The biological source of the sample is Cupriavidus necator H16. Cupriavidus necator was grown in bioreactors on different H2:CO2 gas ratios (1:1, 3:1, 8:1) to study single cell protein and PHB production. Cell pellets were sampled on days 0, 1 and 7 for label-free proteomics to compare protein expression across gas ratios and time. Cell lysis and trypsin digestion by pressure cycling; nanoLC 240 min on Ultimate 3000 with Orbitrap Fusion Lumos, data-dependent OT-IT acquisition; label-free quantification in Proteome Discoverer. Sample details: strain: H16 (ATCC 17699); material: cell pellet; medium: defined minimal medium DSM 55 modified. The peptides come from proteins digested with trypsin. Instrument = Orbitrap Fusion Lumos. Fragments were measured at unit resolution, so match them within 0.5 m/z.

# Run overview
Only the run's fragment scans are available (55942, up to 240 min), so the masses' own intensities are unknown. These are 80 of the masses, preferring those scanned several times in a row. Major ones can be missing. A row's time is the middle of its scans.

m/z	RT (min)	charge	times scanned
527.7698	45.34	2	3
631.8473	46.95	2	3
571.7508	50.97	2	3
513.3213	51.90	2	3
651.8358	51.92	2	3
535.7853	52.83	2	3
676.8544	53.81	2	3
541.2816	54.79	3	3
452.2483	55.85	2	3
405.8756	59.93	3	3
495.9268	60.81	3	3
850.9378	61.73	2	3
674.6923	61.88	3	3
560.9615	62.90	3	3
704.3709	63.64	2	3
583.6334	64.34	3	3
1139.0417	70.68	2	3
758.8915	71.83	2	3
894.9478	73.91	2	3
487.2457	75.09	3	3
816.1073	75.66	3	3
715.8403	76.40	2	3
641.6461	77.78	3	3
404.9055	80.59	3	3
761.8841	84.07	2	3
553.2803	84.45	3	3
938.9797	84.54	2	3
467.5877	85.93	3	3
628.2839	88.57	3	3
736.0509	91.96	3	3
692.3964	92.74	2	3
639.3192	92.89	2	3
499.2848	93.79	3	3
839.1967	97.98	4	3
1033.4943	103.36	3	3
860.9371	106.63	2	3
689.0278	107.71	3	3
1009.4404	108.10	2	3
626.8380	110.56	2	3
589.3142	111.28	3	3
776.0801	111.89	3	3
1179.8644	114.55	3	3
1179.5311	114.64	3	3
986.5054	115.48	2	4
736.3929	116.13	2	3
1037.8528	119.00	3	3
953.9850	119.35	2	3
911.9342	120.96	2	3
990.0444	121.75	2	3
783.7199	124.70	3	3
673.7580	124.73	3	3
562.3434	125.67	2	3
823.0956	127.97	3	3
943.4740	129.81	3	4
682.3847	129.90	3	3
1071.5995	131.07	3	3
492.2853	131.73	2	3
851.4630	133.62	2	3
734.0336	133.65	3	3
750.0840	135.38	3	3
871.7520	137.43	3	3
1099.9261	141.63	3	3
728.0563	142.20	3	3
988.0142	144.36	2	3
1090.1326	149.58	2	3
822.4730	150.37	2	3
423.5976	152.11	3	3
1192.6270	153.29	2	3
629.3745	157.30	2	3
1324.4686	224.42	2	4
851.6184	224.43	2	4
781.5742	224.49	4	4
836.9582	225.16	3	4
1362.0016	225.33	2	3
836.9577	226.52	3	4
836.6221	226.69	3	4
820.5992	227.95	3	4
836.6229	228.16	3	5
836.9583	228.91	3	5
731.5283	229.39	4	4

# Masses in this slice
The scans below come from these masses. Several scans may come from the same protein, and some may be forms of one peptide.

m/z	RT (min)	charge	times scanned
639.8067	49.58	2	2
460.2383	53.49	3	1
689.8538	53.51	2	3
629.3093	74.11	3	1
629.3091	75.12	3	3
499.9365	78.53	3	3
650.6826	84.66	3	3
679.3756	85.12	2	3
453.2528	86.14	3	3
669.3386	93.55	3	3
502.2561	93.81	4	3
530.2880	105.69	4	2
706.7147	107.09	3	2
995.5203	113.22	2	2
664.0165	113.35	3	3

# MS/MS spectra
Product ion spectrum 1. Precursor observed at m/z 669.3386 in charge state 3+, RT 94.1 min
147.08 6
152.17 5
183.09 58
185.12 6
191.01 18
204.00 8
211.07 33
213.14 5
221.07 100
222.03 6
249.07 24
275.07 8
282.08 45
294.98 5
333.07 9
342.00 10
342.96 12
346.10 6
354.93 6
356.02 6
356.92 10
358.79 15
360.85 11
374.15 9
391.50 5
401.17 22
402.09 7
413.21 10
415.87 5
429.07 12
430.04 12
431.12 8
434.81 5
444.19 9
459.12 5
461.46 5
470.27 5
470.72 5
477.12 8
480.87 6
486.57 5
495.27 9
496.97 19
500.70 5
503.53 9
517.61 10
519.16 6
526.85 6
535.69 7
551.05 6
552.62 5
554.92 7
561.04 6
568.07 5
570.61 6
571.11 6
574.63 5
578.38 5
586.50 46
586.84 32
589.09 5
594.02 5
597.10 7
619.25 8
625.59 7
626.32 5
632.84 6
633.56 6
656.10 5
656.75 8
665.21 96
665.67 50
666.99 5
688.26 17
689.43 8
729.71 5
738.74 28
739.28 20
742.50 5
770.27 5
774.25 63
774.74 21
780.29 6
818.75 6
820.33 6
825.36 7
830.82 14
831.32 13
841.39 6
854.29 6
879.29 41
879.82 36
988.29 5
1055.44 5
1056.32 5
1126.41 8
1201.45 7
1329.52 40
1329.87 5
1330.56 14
Fragment matches: 147.08 is y1 | 204.00 is y2 | 275.07 is y3 | 374.15 is y4 | 825.36 is y8 | 413.21 is y8²⁺ | 988.29 is y9 | 1329.52 is y12 | 665.21 is y12²⁺ | 444.19 is y12³⁺ | 738.74 is y13²⁺ | 774.74 is y14²⁺ | 830.82 is y15²⁺ | 879.29 is y16²⁺ | 586.50 is y16³⁺ | 249.07 is b2 | 346.10 is b3 | 459.12 is b4 | 221.07 is a2 | 688.26 is y7 or b12²⁺
Proposed sequence: TFPLAFPEDYHGKEVAGK - 99%

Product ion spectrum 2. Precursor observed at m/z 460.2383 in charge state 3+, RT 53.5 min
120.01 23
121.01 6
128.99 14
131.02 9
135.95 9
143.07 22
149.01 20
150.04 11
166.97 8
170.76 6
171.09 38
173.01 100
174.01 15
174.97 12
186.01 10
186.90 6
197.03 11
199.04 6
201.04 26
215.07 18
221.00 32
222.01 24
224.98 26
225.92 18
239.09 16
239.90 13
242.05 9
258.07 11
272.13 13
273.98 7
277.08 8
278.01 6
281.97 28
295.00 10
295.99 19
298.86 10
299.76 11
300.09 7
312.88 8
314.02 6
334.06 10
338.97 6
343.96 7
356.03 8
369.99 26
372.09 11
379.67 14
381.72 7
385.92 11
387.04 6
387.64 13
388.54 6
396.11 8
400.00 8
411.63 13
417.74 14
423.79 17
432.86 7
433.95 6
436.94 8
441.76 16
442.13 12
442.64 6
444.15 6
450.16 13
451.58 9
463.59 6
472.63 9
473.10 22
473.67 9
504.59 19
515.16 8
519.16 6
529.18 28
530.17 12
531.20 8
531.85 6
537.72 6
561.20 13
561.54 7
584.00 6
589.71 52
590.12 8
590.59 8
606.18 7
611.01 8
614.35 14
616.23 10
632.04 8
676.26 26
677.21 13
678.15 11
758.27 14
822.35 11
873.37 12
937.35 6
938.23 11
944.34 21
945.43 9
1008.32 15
Fragment matches: 450.16 is y3 | 822.35 is y7 | 411.63 is y7²⁺ | 937.35 is y8 | 561.54 is y10²⁺ | 589.71 is y11²⁺ | 201.04 is b2 | 258.07 is b3 | 442.13 is b5 | 614.35 is b7 | 173.01 is a2
Proposed sequence: SLGIADGSVEKM(+15.99)R - 99%

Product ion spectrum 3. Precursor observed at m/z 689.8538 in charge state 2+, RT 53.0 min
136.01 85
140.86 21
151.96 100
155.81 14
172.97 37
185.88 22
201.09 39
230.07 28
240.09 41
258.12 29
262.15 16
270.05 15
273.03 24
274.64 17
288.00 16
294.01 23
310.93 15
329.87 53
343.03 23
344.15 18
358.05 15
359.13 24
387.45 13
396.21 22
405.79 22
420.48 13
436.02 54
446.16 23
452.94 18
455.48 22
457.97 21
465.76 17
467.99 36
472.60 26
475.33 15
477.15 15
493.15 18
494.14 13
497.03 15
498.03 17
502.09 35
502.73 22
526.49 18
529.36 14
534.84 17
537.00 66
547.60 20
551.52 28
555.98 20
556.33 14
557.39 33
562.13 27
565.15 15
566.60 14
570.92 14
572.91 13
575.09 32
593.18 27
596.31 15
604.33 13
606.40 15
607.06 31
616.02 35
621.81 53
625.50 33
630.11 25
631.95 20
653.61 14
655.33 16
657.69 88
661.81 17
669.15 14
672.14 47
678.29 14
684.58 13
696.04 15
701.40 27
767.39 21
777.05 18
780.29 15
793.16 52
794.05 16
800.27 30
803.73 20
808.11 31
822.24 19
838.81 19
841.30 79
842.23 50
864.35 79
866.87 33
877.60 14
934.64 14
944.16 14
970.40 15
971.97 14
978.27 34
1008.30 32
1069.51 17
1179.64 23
The same neutral mass as scan 2, in a different charge state and at about the same time. The peaks in common include scan 2's b2, b3 and y7.
Fragment matches: 678.29 is y5 | 822.24 is y7 | 1008.30 is y9 | 201.09 is b2 | 258.12 is b3 | 557.39 is b6 | 701.40 is b8 | 800.27 is b9 | 240.09 is b3-H2O | 596.31 is b7-H2O | 172.97 is a2 | 230.07 is a3
Proposed sequence: SLGIADGSVEKM(+15.99)R - 55%; else TRTRWLENM(+15.99)R - 20%

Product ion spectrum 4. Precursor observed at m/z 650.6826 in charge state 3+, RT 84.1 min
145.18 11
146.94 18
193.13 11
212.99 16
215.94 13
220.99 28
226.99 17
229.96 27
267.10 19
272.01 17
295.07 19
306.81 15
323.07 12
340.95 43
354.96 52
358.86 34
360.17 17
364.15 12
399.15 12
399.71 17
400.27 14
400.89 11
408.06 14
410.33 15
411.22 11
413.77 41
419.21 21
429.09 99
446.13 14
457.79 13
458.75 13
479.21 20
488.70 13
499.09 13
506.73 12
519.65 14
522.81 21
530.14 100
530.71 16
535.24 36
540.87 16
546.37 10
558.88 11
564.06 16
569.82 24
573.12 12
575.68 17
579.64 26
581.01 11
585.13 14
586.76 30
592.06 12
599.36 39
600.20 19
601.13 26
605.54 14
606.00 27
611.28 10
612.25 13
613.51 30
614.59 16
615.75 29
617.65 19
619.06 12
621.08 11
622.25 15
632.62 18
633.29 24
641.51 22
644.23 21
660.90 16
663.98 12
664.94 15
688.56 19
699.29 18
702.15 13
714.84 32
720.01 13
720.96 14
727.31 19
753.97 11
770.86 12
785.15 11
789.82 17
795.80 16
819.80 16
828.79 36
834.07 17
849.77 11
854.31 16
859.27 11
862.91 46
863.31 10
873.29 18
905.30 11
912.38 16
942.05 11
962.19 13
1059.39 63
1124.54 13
Fragment matches: 146.94 is y1 | 429.09 is y4 | 599.36 is y6 | 727.31 is y7 | 413.77 is y8²⁺ | 535.24 is y10²⁺ | 663.98 is y12²⁺ | 714.84 is y13²⁺ | 770.86 is y14²⁺ | 828.79 is y15²⁺ | 295.07 is b2 | 1124.54 is b9 | 612.25 is b10²⁺ | 789.82 is b14²⁺ | 267.10 is a2 | 600.20 is y6 iso1
Proposed sequence: FFDITKEQDVKVAGQPK - 99%

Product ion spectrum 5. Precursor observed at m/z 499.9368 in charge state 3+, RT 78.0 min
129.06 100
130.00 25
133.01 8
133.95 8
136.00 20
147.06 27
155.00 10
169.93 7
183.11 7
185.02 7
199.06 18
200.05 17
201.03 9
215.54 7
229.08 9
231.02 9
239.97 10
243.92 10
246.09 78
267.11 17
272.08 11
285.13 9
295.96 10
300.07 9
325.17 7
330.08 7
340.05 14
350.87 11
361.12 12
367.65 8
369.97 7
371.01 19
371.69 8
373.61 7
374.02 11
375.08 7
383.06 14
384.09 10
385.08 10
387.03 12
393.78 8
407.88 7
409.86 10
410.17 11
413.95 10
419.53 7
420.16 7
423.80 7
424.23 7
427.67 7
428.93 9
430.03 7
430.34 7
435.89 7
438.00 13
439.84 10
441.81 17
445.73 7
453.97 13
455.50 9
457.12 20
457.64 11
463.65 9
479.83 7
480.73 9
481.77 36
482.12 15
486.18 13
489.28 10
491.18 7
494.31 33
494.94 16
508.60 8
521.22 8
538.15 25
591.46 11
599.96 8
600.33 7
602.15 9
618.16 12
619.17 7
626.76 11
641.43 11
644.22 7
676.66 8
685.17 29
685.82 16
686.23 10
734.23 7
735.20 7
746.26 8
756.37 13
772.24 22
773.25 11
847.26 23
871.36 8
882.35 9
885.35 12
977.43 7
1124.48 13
Fragment matches: 147.06 is y1 | 246.09 is y2 | 361.12 is y3 | 489.28 is y4 | 618.16 is y5 | 746.26 is y6 | 373.61 is y6²⁺ | 847.26 is y7 | 424.23 is y7²⁺ | 480.73 is y8²⁺ | 685.17 is y11²⁺ | 626.76 is b10²⁺ | 129.06 is y1-H2O | 229.08 is y2-NH3 | 600.33 is y5-H2O | 521.22 is b4-NH3 | 734.23 is b6-H2O | 367.65 is b6-H2O²⁺ | 538.15 is b4 or y9²⁺
Proposed sequence: KFFDITKEQDVK - 99%

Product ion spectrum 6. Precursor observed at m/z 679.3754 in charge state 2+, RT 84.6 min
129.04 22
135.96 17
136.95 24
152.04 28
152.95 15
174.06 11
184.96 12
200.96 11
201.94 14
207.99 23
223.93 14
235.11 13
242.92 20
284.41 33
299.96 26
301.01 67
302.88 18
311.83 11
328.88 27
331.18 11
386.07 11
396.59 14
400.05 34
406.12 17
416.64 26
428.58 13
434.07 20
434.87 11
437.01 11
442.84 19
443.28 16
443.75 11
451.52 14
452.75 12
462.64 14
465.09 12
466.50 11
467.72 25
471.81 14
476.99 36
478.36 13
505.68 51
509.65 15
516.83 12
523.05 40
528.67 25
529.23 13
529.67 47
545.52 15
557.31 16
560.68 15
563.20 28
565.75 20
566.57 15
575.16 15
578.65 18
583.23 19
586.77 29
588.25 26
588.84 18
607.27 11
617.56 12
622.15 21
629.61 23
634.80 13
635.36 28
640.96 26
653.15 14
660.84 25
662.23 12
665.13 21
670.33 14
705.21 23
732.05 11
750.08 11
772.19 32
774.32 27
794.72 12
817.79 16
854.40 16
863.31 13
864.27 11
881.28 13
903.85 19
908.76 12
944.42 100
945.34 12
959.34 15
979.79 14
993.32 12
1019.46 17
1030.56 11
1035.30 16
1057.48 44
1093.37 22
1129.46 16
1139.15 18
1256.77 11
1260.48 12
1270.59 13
Fragment matches: 588.25 is y5 | 944.42 is y8 | 1057.48 is y9 | 529.67 is y9²⁺ | 1270.59 is y11 | 201.94 is b2 | 301.01 is b3 | 184.96 is b2-NH3 | 174.06 is a2 | 386.07 is a4 or y3-NH3 | 670.33 is precursor-H2O²⁺ | 945.34 is y8 iso1
Proposed sequence: SNVIENLGKLDR - 95%

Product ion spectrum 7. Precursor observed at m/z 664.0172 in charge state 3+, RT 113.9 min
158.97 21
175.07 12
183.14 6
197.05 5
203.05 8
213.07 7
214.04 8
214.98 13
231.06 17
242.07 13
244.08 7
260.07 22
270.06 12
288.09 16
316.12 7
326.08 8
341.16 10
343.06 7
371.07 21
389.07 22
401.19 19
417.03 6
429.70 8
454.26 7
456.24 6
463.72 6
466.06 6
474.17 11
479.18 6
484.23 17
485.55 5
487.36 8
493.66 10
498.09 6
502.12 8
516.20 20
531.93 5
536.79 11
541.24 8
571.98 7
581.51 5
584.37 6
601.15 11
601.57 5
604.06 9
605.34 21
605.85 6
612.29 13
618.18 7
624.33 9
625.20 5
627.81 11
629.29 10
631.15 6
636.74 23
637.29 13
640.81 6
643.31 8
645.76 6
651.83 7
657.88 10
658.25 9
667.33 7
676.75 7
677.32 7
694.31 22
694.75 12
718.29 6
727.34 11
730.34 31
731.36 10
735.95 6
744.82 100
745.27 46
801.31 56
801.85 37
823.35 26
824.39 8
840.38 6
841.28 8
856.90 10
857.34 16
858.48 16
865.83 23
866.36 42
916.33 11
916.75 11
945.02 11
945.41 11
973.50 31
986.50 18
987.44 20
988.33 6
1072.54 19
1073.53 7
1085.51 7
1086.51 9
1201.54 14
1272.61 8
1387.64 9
Fragment matches: 175.07 is y1 | 288.09 is y2 | 401.19 is y3 | 516.20 is y4 | 629.29 is y5 | 730.34 is y6 | 858.48 is y7 | 429.70 is y7²⁺ | 973.50 is y8 | 487.36 is y8²⁺ | 1072.54 is y9 | 536.79 is y9²⁺ | 1201.54 is y10 | 601.15 is y10²⁺ | 1272.61 is y11 | 636.74 is y11²⁺ | 1387.64 is y12 | 694.31 is y12²⁺ | 744.82 is y13²⁺ | 801.31 is y14²⁺ | 866.36 is y15²⁺ | 916.75 is y16²⁺ | 945.02 is y17²⁺ | 158.97 is b2 | 260.07 is b3 | 389.07 is b4 | 502.12 is b5 | 718.29 is b7 | 270.06 is y2-H2O | 612.29 is y5-NH3 | 840.38 is y7-H2O | 627.81 is y11-H2O²⁺ | 735.95 is y13-H2O²⁺ | 856.90 is y15-H2O²⁺ | 242.07 is b3-H2O | 371.07 is b4-H2O | 484.23 is b5-H2O | 474.17 is a5 | 657.88 is precursor-H2O³⁺ | 731.36 is y6 iso1 | 1073.53 is y9 iso1
Proposed sequence: TGTEITDAEVDKTIDILR - 99%

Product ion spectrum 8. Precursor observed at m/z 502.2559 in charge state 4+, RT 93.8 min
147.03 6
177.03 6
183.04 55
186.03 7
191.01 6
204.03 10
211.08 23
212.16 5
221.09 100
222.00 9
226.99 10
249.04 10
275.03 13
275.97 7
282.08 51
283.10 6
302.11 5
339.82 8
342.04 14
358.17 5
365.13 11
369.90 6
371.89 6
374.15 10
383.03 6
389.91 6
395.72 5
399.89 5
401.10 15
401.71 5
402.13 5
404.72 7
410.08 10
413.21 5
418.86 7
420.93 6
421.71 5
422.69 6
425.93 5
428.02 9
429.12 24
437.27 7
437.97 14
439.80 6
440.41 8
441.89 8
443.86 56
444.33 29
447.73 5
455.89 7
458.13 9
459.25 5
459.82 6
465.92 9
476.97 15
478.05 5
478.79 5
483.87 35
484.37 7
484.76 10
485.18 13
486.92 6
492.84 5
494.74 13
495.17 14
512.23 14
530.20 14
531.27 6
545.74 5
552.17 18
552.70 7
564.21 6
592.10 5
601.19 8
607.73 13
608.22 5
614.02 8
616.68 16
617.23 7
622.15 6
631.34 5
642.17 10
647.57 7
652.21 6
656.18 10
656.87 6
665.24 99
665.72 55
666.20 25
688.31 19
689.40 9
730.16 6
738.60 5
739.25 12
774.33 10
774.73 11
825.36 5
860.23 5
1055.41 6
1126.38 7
Same neutral mass as scan 1, in a different charge state and at about the same time. The peaks in common include scan 1's y1, y2, y3, y4, y8, y12²⁺, y12³⁺ and y14²⁺.
Fragment matches: 147.03 is y1 | 204.03 is y2 | 275.03 is y3 | 374.15 is y4 | 631.34 is y6 | 825.36 is y8 | 495.17 is y9²⁺ | 552.17 is y10²⁺ | 616.68 is y11²⁺ | 665.24 is y12²⁺ | 443.86 is y12³⁺ | 739.25 is y13²⁺ | 774.73 is y14²⁺ | 249.04 is b2 | 530.20 is b5 | 485.18 is y5-H2O | 607.73 is y11-H2O²⁺ | 512.23 is b5-H2O | 221.09 is a2 | 688.31 is y7 or b12²⁺ | 531.27 is b5 iso1
Proposed sequence: TFPLAFPEDYHGKEVAGK - 99%

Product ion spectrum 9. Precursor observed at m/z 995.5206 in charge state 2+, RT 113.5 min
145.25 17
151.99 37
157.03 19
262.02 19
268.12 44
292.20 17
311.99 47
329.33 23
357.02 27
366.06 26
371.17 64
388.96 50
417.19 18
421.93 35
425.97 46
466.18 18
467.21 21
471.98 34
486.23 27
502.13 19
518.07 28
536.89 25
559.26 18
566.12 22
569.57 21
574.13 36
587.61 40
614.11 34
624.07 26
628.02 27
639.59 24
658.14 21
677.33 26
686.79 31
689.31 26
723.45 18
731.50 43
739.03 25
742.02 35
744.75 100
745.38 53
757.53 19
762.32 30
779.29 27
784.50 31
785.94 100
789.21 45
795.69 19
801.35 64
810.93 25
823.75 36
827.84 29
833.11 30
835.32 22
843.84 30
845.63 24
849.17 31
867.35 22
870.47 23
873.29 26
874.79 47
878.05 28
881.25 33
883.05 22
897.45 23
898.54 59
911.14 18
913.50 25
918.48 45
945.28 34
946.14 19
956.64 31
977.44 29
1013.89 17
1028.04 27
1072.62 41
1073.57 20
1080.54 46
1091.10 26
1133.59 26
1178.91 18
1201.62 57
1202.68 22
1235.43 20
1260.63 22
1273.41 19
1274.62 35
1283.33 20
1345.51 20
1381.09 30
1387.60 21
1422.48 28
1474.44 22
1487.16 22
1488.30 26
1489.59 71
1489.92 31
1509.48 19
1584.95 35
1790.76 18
The same neutral mass as scan 7, in a different charge state and at about the same time. The peaks in common include scan 7's b5, y9, y9²⁺, y10, y12, y13²⁺, y14²⁺ and y17²⁺.
Fragment matches: 1072.62 is y9 | 536.89 is y9²⁺ | 1201.62 is y10 | 1387.60 is y12 | 744.75 is y13²⁺ | 801.35 is y14²⁺ | 945.28 is y17²⁺ | 388.96 is b4 | 502.13 is b5 | 789.21 is b8 | 918.48 is b9 | 1260.63 is b12 | 157.03 is y1-H2O | 371.17 is b4-H2O | 1073.57 is y9 iso1 | 1202.68 is y10 iso1
Proposed sequence: TGTEITDAEVDKTIDILR - 99%

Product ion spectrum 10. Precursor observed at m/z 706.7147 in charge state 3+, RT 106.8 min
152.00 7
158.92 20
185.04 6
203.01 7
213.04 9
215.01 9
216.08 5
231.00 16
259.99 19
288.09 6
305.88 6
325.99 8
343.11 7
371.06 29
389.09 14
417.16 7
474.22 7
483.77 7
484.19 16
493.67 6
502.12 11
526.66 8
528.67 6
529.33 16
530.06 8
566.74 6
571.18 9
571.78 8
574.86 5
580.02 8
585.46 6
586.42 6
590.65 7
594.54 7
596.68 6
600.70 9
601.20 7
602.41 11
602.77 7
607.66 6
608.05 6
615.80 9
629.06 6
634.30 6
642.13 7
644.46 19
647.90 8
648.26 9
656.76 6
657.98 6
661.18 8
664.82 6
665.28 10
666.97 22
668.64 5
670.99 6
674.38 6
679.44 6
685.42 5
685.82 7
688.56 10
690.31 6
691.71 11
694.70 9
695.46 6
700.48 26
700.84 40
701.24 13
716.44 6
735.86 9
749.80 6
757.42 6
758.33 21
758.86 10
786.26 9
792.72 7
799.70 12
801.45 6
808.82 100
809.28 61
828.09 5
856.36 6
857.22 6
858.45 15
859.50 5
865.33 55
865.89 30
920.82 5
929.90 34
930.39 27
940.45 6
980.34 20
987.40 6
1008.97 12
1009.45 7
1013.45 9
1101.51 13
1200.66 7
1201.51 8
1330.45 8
Against scan 7, this peptide measures about 128.09 Da heavier. The peaks in common include that scan's b2, b3, b4 and b5. Shifted by that mass: that scan's y3 to 529.33 (y4 here), y4 to 644.46 (y5 here), y5 to 757.42 (y6 here), y6 to 858.45 (y7 here), y8 to 1101.51 (y9 here).
Fragment matches: 529.33 is y4 | 644.46 is y5 | 757.42 is y6 | 858.45 is y7 | 1101.51 is y9 | 1200.66 is y10 | 600.70 is y10²⁺ | 665.28 is y11²⁺ | 758.33 is y13²⁺ | 808.82 is y14²⁺ | 865.33 is y15²⁺ | 929.90 is y16²⁺ | 980.34 is y17²⁺ | 1008.97 is y18²⁺ | 158.92 is b2 | 259.99 is b3 | 389.09 is b4 | 502.12 is b5 | 566.74 is b11²⁺ | 371.06 is b4-H2O | 484.19 is b5-H2O | 786.26 is b15-H2O²⁺ | 859.50 is y7 iso1
Proposed sequence: TGTEITDAEVDKTIDILRK - 99%

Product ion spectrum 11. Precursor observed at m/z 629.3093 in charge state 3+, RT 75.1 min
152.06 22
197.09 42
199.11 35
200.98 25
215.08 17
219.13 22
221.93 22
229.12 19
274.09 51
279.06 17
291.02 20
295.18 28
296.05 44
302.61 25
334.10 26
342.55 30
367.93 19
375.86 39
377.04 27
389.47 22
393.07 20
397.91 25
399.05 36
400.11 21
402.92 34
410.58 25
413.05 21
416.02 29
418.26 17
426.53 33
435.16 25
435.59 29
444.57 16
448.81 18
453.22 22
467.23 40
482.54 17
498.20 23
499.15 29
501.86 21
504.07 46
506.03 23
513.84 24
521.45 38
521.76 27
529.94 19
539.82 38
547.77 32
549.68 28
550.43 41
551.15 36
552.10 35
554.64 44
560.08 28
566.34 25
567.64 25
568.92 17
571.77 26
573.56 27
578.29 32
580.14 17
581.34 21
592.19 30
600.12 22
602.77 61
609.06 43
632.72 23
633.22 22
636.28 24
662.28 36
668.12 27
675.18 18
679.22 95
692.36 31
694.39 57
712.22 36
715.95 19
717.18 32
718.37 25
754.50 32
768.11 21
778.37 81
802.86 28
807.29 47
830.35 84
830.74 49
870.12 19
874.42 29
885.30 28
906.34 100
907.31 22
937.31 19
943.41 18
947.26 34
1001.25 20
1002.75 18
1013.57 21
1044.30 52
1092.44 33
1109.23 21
Fragment matches: 274.09 is y2 | 402.92 is y3 | 550.43 is y4 | 679.22 is y5 | 778.37 is y6 | 906.34 is y7 | 870.12 is y14²⁺ | 375.86 is b3 | 504.07 is b4 | 426.53 is b7²⁺ | 554.64 is b9²⁺ | 807.29 is b13²⁺ | 907.31 is y7 iso1
Proposed sequence: M(+15.99)VEKQYGQQVEFEVR - 99%

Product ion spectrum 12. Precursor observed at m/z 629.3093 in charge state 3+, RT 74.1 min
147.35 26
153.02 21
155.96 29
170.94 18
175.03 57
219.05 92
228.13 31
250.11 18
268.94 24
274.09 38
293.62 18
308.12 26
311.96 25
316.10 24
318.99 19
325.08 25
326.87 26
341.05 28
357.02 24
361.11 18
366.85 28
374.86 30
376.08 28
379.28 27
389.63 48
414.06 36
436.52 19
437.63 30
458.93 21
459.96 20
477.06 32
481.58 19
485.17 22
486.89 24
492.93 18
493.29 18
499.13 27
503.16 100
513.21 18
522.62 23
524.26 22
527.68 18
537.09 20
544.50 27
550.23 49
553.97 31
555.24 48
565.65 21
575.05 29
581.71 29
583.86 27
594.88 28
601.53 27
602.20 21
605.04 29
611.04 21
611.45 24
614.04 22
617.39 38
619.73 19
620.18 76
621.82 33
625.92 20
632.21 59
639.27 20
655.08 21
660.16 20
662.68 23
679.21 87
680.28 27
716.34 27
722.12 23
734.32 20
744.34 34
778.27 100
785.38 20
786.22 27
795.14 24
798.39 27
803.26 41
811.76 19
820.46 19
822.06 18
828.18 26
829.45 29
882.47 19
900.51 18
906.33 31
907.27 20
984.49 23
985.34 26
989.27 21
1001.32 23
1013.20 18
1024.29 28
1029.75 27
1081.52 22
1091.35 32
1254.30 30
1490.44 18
Same precursor as scan 11. Shared peaks include that scan's y2, y4, y5, y6 and y7.
Fragment matches: 175.03 is y1 | 274.09 is y2 | 550.23 is y4 | 679.21 is y5 | 778.27 is y6 | 389.63 is y6²⁺ | 906.33 is y7 | 1091.35 is y9 | 820.46 is y13²⁺ | 632.21 is b5 | 555.24 is b9²⁺ | 481.58 is b8-H2O²⁺ | 219.05 is a2 | 680.28 is y5 iso1 | 907.27 is y7 iso1
Proposed sequence: M(+15.99)VEKQYGQQVEFEVR - 99%

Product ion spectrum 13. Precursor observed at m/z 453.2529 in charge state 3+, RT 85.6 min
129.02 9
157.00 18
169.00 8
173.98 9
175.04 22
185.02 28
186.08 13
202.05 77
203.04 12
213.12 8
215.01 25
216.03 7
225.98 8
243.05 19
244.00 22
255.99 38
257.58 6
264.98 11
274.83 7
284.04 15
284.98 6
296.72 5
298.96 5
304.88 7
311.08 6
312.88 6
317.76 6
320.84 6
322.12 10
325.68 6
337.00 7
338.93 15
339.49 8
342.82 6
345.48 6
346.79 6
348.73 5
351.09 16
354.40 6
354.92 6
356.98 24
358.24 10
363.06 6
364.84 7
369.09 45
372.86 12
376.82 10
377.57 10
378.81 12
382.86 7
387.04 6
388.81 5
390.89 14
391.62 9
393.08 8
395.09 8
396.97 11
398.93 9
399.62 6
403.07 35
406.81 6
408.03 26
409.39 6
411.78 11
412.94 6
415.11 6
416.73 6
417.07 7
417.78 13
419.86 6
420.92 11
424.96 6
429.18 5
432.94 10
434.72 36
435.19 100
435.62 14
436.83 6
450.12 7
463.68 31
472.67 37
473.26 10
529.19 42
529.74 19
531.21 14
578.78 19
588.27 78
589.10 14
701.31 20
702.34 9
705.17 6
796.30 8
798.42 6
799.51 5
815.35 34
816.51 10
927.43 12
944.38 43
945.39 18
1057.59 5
The same neutral mass as scan 6, at another charge. Shared peaks include scan 6's y5, y8, y9 and y9²⁺.
Fragment matches: 175.04 is y1 | 403.07 is y3 | 531.21 is y4 | 588.27 is y5 | 701.31 is y6 | 351.09 is y6²⁺ | 815.35 is y7 | 408.03 is y7²⁺ | 944.38 is y8 | 472.67 is y8²⁺ | 1057.59 is y9 | 529.19 is y9²⁺ | 578.78 is y10²⁺ | 157.00 is y1-H2O | 463.68 is y8-H2O²⁺ | 284.04 is b3-NH3 | 376.82 is b7-H2O²⁺ | 173.98 is a2 | 202.05 is b2 or y3²⁺ | 927.43 is y8-NH3 or a9 | 589.10 is y5 iso1 | 702.34 is y6 iso1 | 816.51 is y7 iso1 | 945.39 is y8 iso1
Proposed sequence: SNVIENLGKLDR - 99%

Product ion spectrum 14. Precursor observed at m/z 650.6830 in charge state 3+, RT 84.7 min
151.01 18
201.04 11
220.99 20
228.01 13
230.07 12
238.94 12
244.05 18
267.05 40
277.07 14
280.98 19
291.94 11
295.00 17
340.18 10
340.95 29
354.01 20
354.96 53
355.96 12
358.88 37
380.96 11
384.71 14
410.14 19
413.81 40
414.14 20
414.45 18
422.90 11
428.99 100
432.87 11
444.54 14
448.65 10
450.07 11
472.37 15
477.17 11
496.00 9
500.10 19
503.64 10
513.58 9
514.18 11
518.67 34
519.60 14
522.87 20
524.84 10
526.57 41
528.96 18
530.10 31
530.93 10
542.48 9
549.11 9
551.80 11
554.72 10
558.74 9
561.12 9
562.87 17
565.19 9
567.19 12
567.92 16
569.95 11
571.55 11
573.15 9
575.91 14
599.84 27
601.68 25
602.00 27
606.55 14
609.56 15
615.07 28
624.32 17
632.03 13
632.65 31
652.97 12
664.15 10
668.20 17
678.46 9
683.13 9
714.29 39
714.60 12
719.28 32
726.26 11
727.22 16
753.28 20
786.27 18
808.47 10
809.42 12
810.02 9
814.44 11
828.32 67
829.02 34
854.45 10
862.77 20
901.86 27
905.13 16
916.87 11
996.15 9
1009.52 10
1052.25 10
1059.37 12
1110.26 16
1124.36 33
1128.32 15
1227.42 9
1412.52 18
Same precursor as scan 4. Recurring here: scan 4's b2, b9, y4, y7, y8²⁺ and y15²⁺.
Fragment matches: 244.05 is y2 | 428.99 is y4 | 500.10 is y5 | 727.22 is y7 | 413.81 is y8²⁺ | 599.84 is y11²⁺ | 714.29 is y13²⁺ | 828.32 is y15²⁺ | 901.86 is y16²⁺ | 295.00 is b2 | 410.14 is b3 | 624.32 is b5 | 1009.52 is b8 | 1124.36 is b9 | 562.87 is b9²⁺ | 354.01 is y3-H2O | 267.05 is a2
Proposed sequence: FFDITKEQDVKVAGQPK - 99%

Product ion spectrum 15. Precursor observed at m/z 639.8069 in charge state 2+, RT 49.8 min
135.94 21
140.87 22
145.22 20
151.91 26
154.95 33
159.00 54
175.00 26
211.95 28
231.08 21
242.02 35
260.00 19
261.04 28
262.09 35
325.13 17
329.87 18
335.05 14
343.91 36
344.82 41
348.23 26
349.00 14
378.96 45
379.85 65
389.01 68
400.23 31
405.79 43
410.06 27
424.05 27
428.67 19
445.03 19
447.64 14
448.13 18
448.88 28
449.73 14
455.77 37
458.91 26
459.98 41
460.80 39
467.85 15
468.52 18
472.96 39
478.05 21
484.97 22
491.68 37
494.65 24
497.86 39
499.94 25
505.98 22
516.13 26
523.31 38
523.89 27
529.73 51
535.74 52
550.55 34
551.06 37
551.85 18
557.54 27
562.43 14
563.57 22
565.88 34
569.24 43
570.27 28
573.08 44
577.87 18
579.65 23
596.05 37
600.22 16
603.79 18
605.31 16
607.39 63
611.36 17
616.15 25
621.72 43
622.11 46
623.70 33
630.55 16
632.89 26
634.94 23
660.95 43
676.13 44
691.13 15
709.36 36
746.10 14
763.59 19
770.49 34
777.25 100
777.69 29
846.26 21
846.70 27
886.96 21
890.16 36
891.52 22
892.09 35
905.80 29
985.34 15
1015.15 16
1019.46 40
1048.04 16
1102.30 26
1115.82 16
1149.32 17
Relative to scan 7, the neutral mass is about 711.43 Da lighter. Recurring here: that scan's b2, b3 and b4. Shifted by that mass: that scan's y8 to 262.09 (y2 here), y12 to 676.13 (y6 here).
Fragment matches: 262.09 is y2 | 676.13 is y6 | 777.25 is y7 | 890.16 is y8 | 1019.46 is y9 | 159.00 is b2 | 260.00 is b3 | 389.01 is b4 | 140.87 is b2-H2O | 242.02 is b3-H2O
Proposed sequence: TGTEITDAEVDK - 99%

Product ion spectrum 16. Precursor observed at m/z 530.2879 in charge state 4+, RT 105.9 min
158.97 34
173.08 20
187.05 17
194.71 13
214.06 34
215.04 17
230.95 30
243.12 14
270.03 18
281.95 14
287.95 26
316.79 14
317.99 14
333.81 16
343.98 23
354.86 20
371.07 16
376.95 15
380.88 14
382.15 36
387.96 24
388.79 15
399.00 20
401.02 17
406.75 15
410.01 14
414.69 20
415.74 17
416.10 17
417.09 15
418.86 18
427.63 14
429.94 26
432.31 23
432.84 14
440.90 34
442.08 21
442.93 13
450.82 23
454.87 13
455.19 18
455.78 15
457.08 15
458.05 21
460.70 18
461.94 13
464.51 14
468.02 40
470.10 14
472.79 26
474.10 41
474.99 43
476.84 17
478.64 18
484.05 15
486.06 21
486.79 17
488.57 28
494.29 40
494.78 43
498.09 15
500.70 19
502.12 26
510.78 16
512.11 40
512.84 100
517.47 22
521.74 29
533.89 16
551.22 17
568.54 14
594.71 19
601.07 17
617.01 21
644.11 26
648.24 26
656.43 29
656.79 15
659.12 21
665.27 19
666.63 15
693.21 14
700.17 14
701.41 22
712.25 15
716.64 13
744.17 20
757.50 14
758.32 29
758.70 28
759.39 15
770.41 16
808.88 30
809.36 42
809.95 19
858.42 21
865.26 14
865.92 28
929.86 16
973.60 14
Same neutral mass as scan 10, in a different charge state. The peaks in common include scan 10's b2, b5, y6, y7, y10²⁺ and y13²⁺.
Fragment matches: 757.50 is y6 | 858.42 is y7 | 601.07 is y10²⁺ | 468.02 is y12³⁺ | 758.70 is y13²⁺ | 809.36 is y14²⁺ | 158.97 is b2 | 502.12 is b5
Proposed sequence: TGTEITDAEVDKTIDILRK - 99%

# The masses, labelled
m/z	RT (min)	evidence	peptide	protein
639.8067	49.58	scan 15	TGTEITDAEVDK	tig
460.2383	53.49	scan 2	SLGIADGSVEKM(+15.99)R	tig
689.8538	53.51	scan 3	SLGIADGSVEKM(+15.99)R (uncertain)	tig, if the peptide is right
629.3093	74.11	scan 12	M(+15.99)VEKQYGQQVEFEVR	tig
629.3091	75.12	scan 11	M(+15.99)VEKQYGQQVEFEVR	tig
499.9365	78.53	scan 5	KFFDITKEQDVK	tig
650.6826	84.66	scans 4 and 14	FFDITKEQDVKVAGQPK	tig
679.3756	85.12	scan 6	SNVIENLGKLDR	tig
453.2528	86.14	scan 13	SNVIENLGKLDR	tig
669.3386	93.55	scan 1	TFPLAFPEDYHGKEVAGK	tig
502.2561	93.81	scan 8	TFPLAFPEDYHGKEVAGK	tig
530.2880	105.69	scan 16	TGTEITDAEVDKTIDILRK	tig
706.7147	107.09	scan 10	TGTEITDAEVDKTIDILRK	tig
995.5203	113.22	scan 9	TGTEITDAEVDKTIDILR	tig
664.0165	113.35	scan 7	TGTEITDAEVDKTIDILR	tig

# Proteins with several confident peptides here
- Scans 1, 2, 4, 5, 6, 7, 8, 9, 10, 11, 12, 13, 14, 15 and 16: 9 peptides of Trigger factor (tig, Q0KBK5). These scans cover residues 2-13, 53-67, 74-91, 129-147, 224-241 and 267-279 of its 451 residues. Scan 3 may belong here too.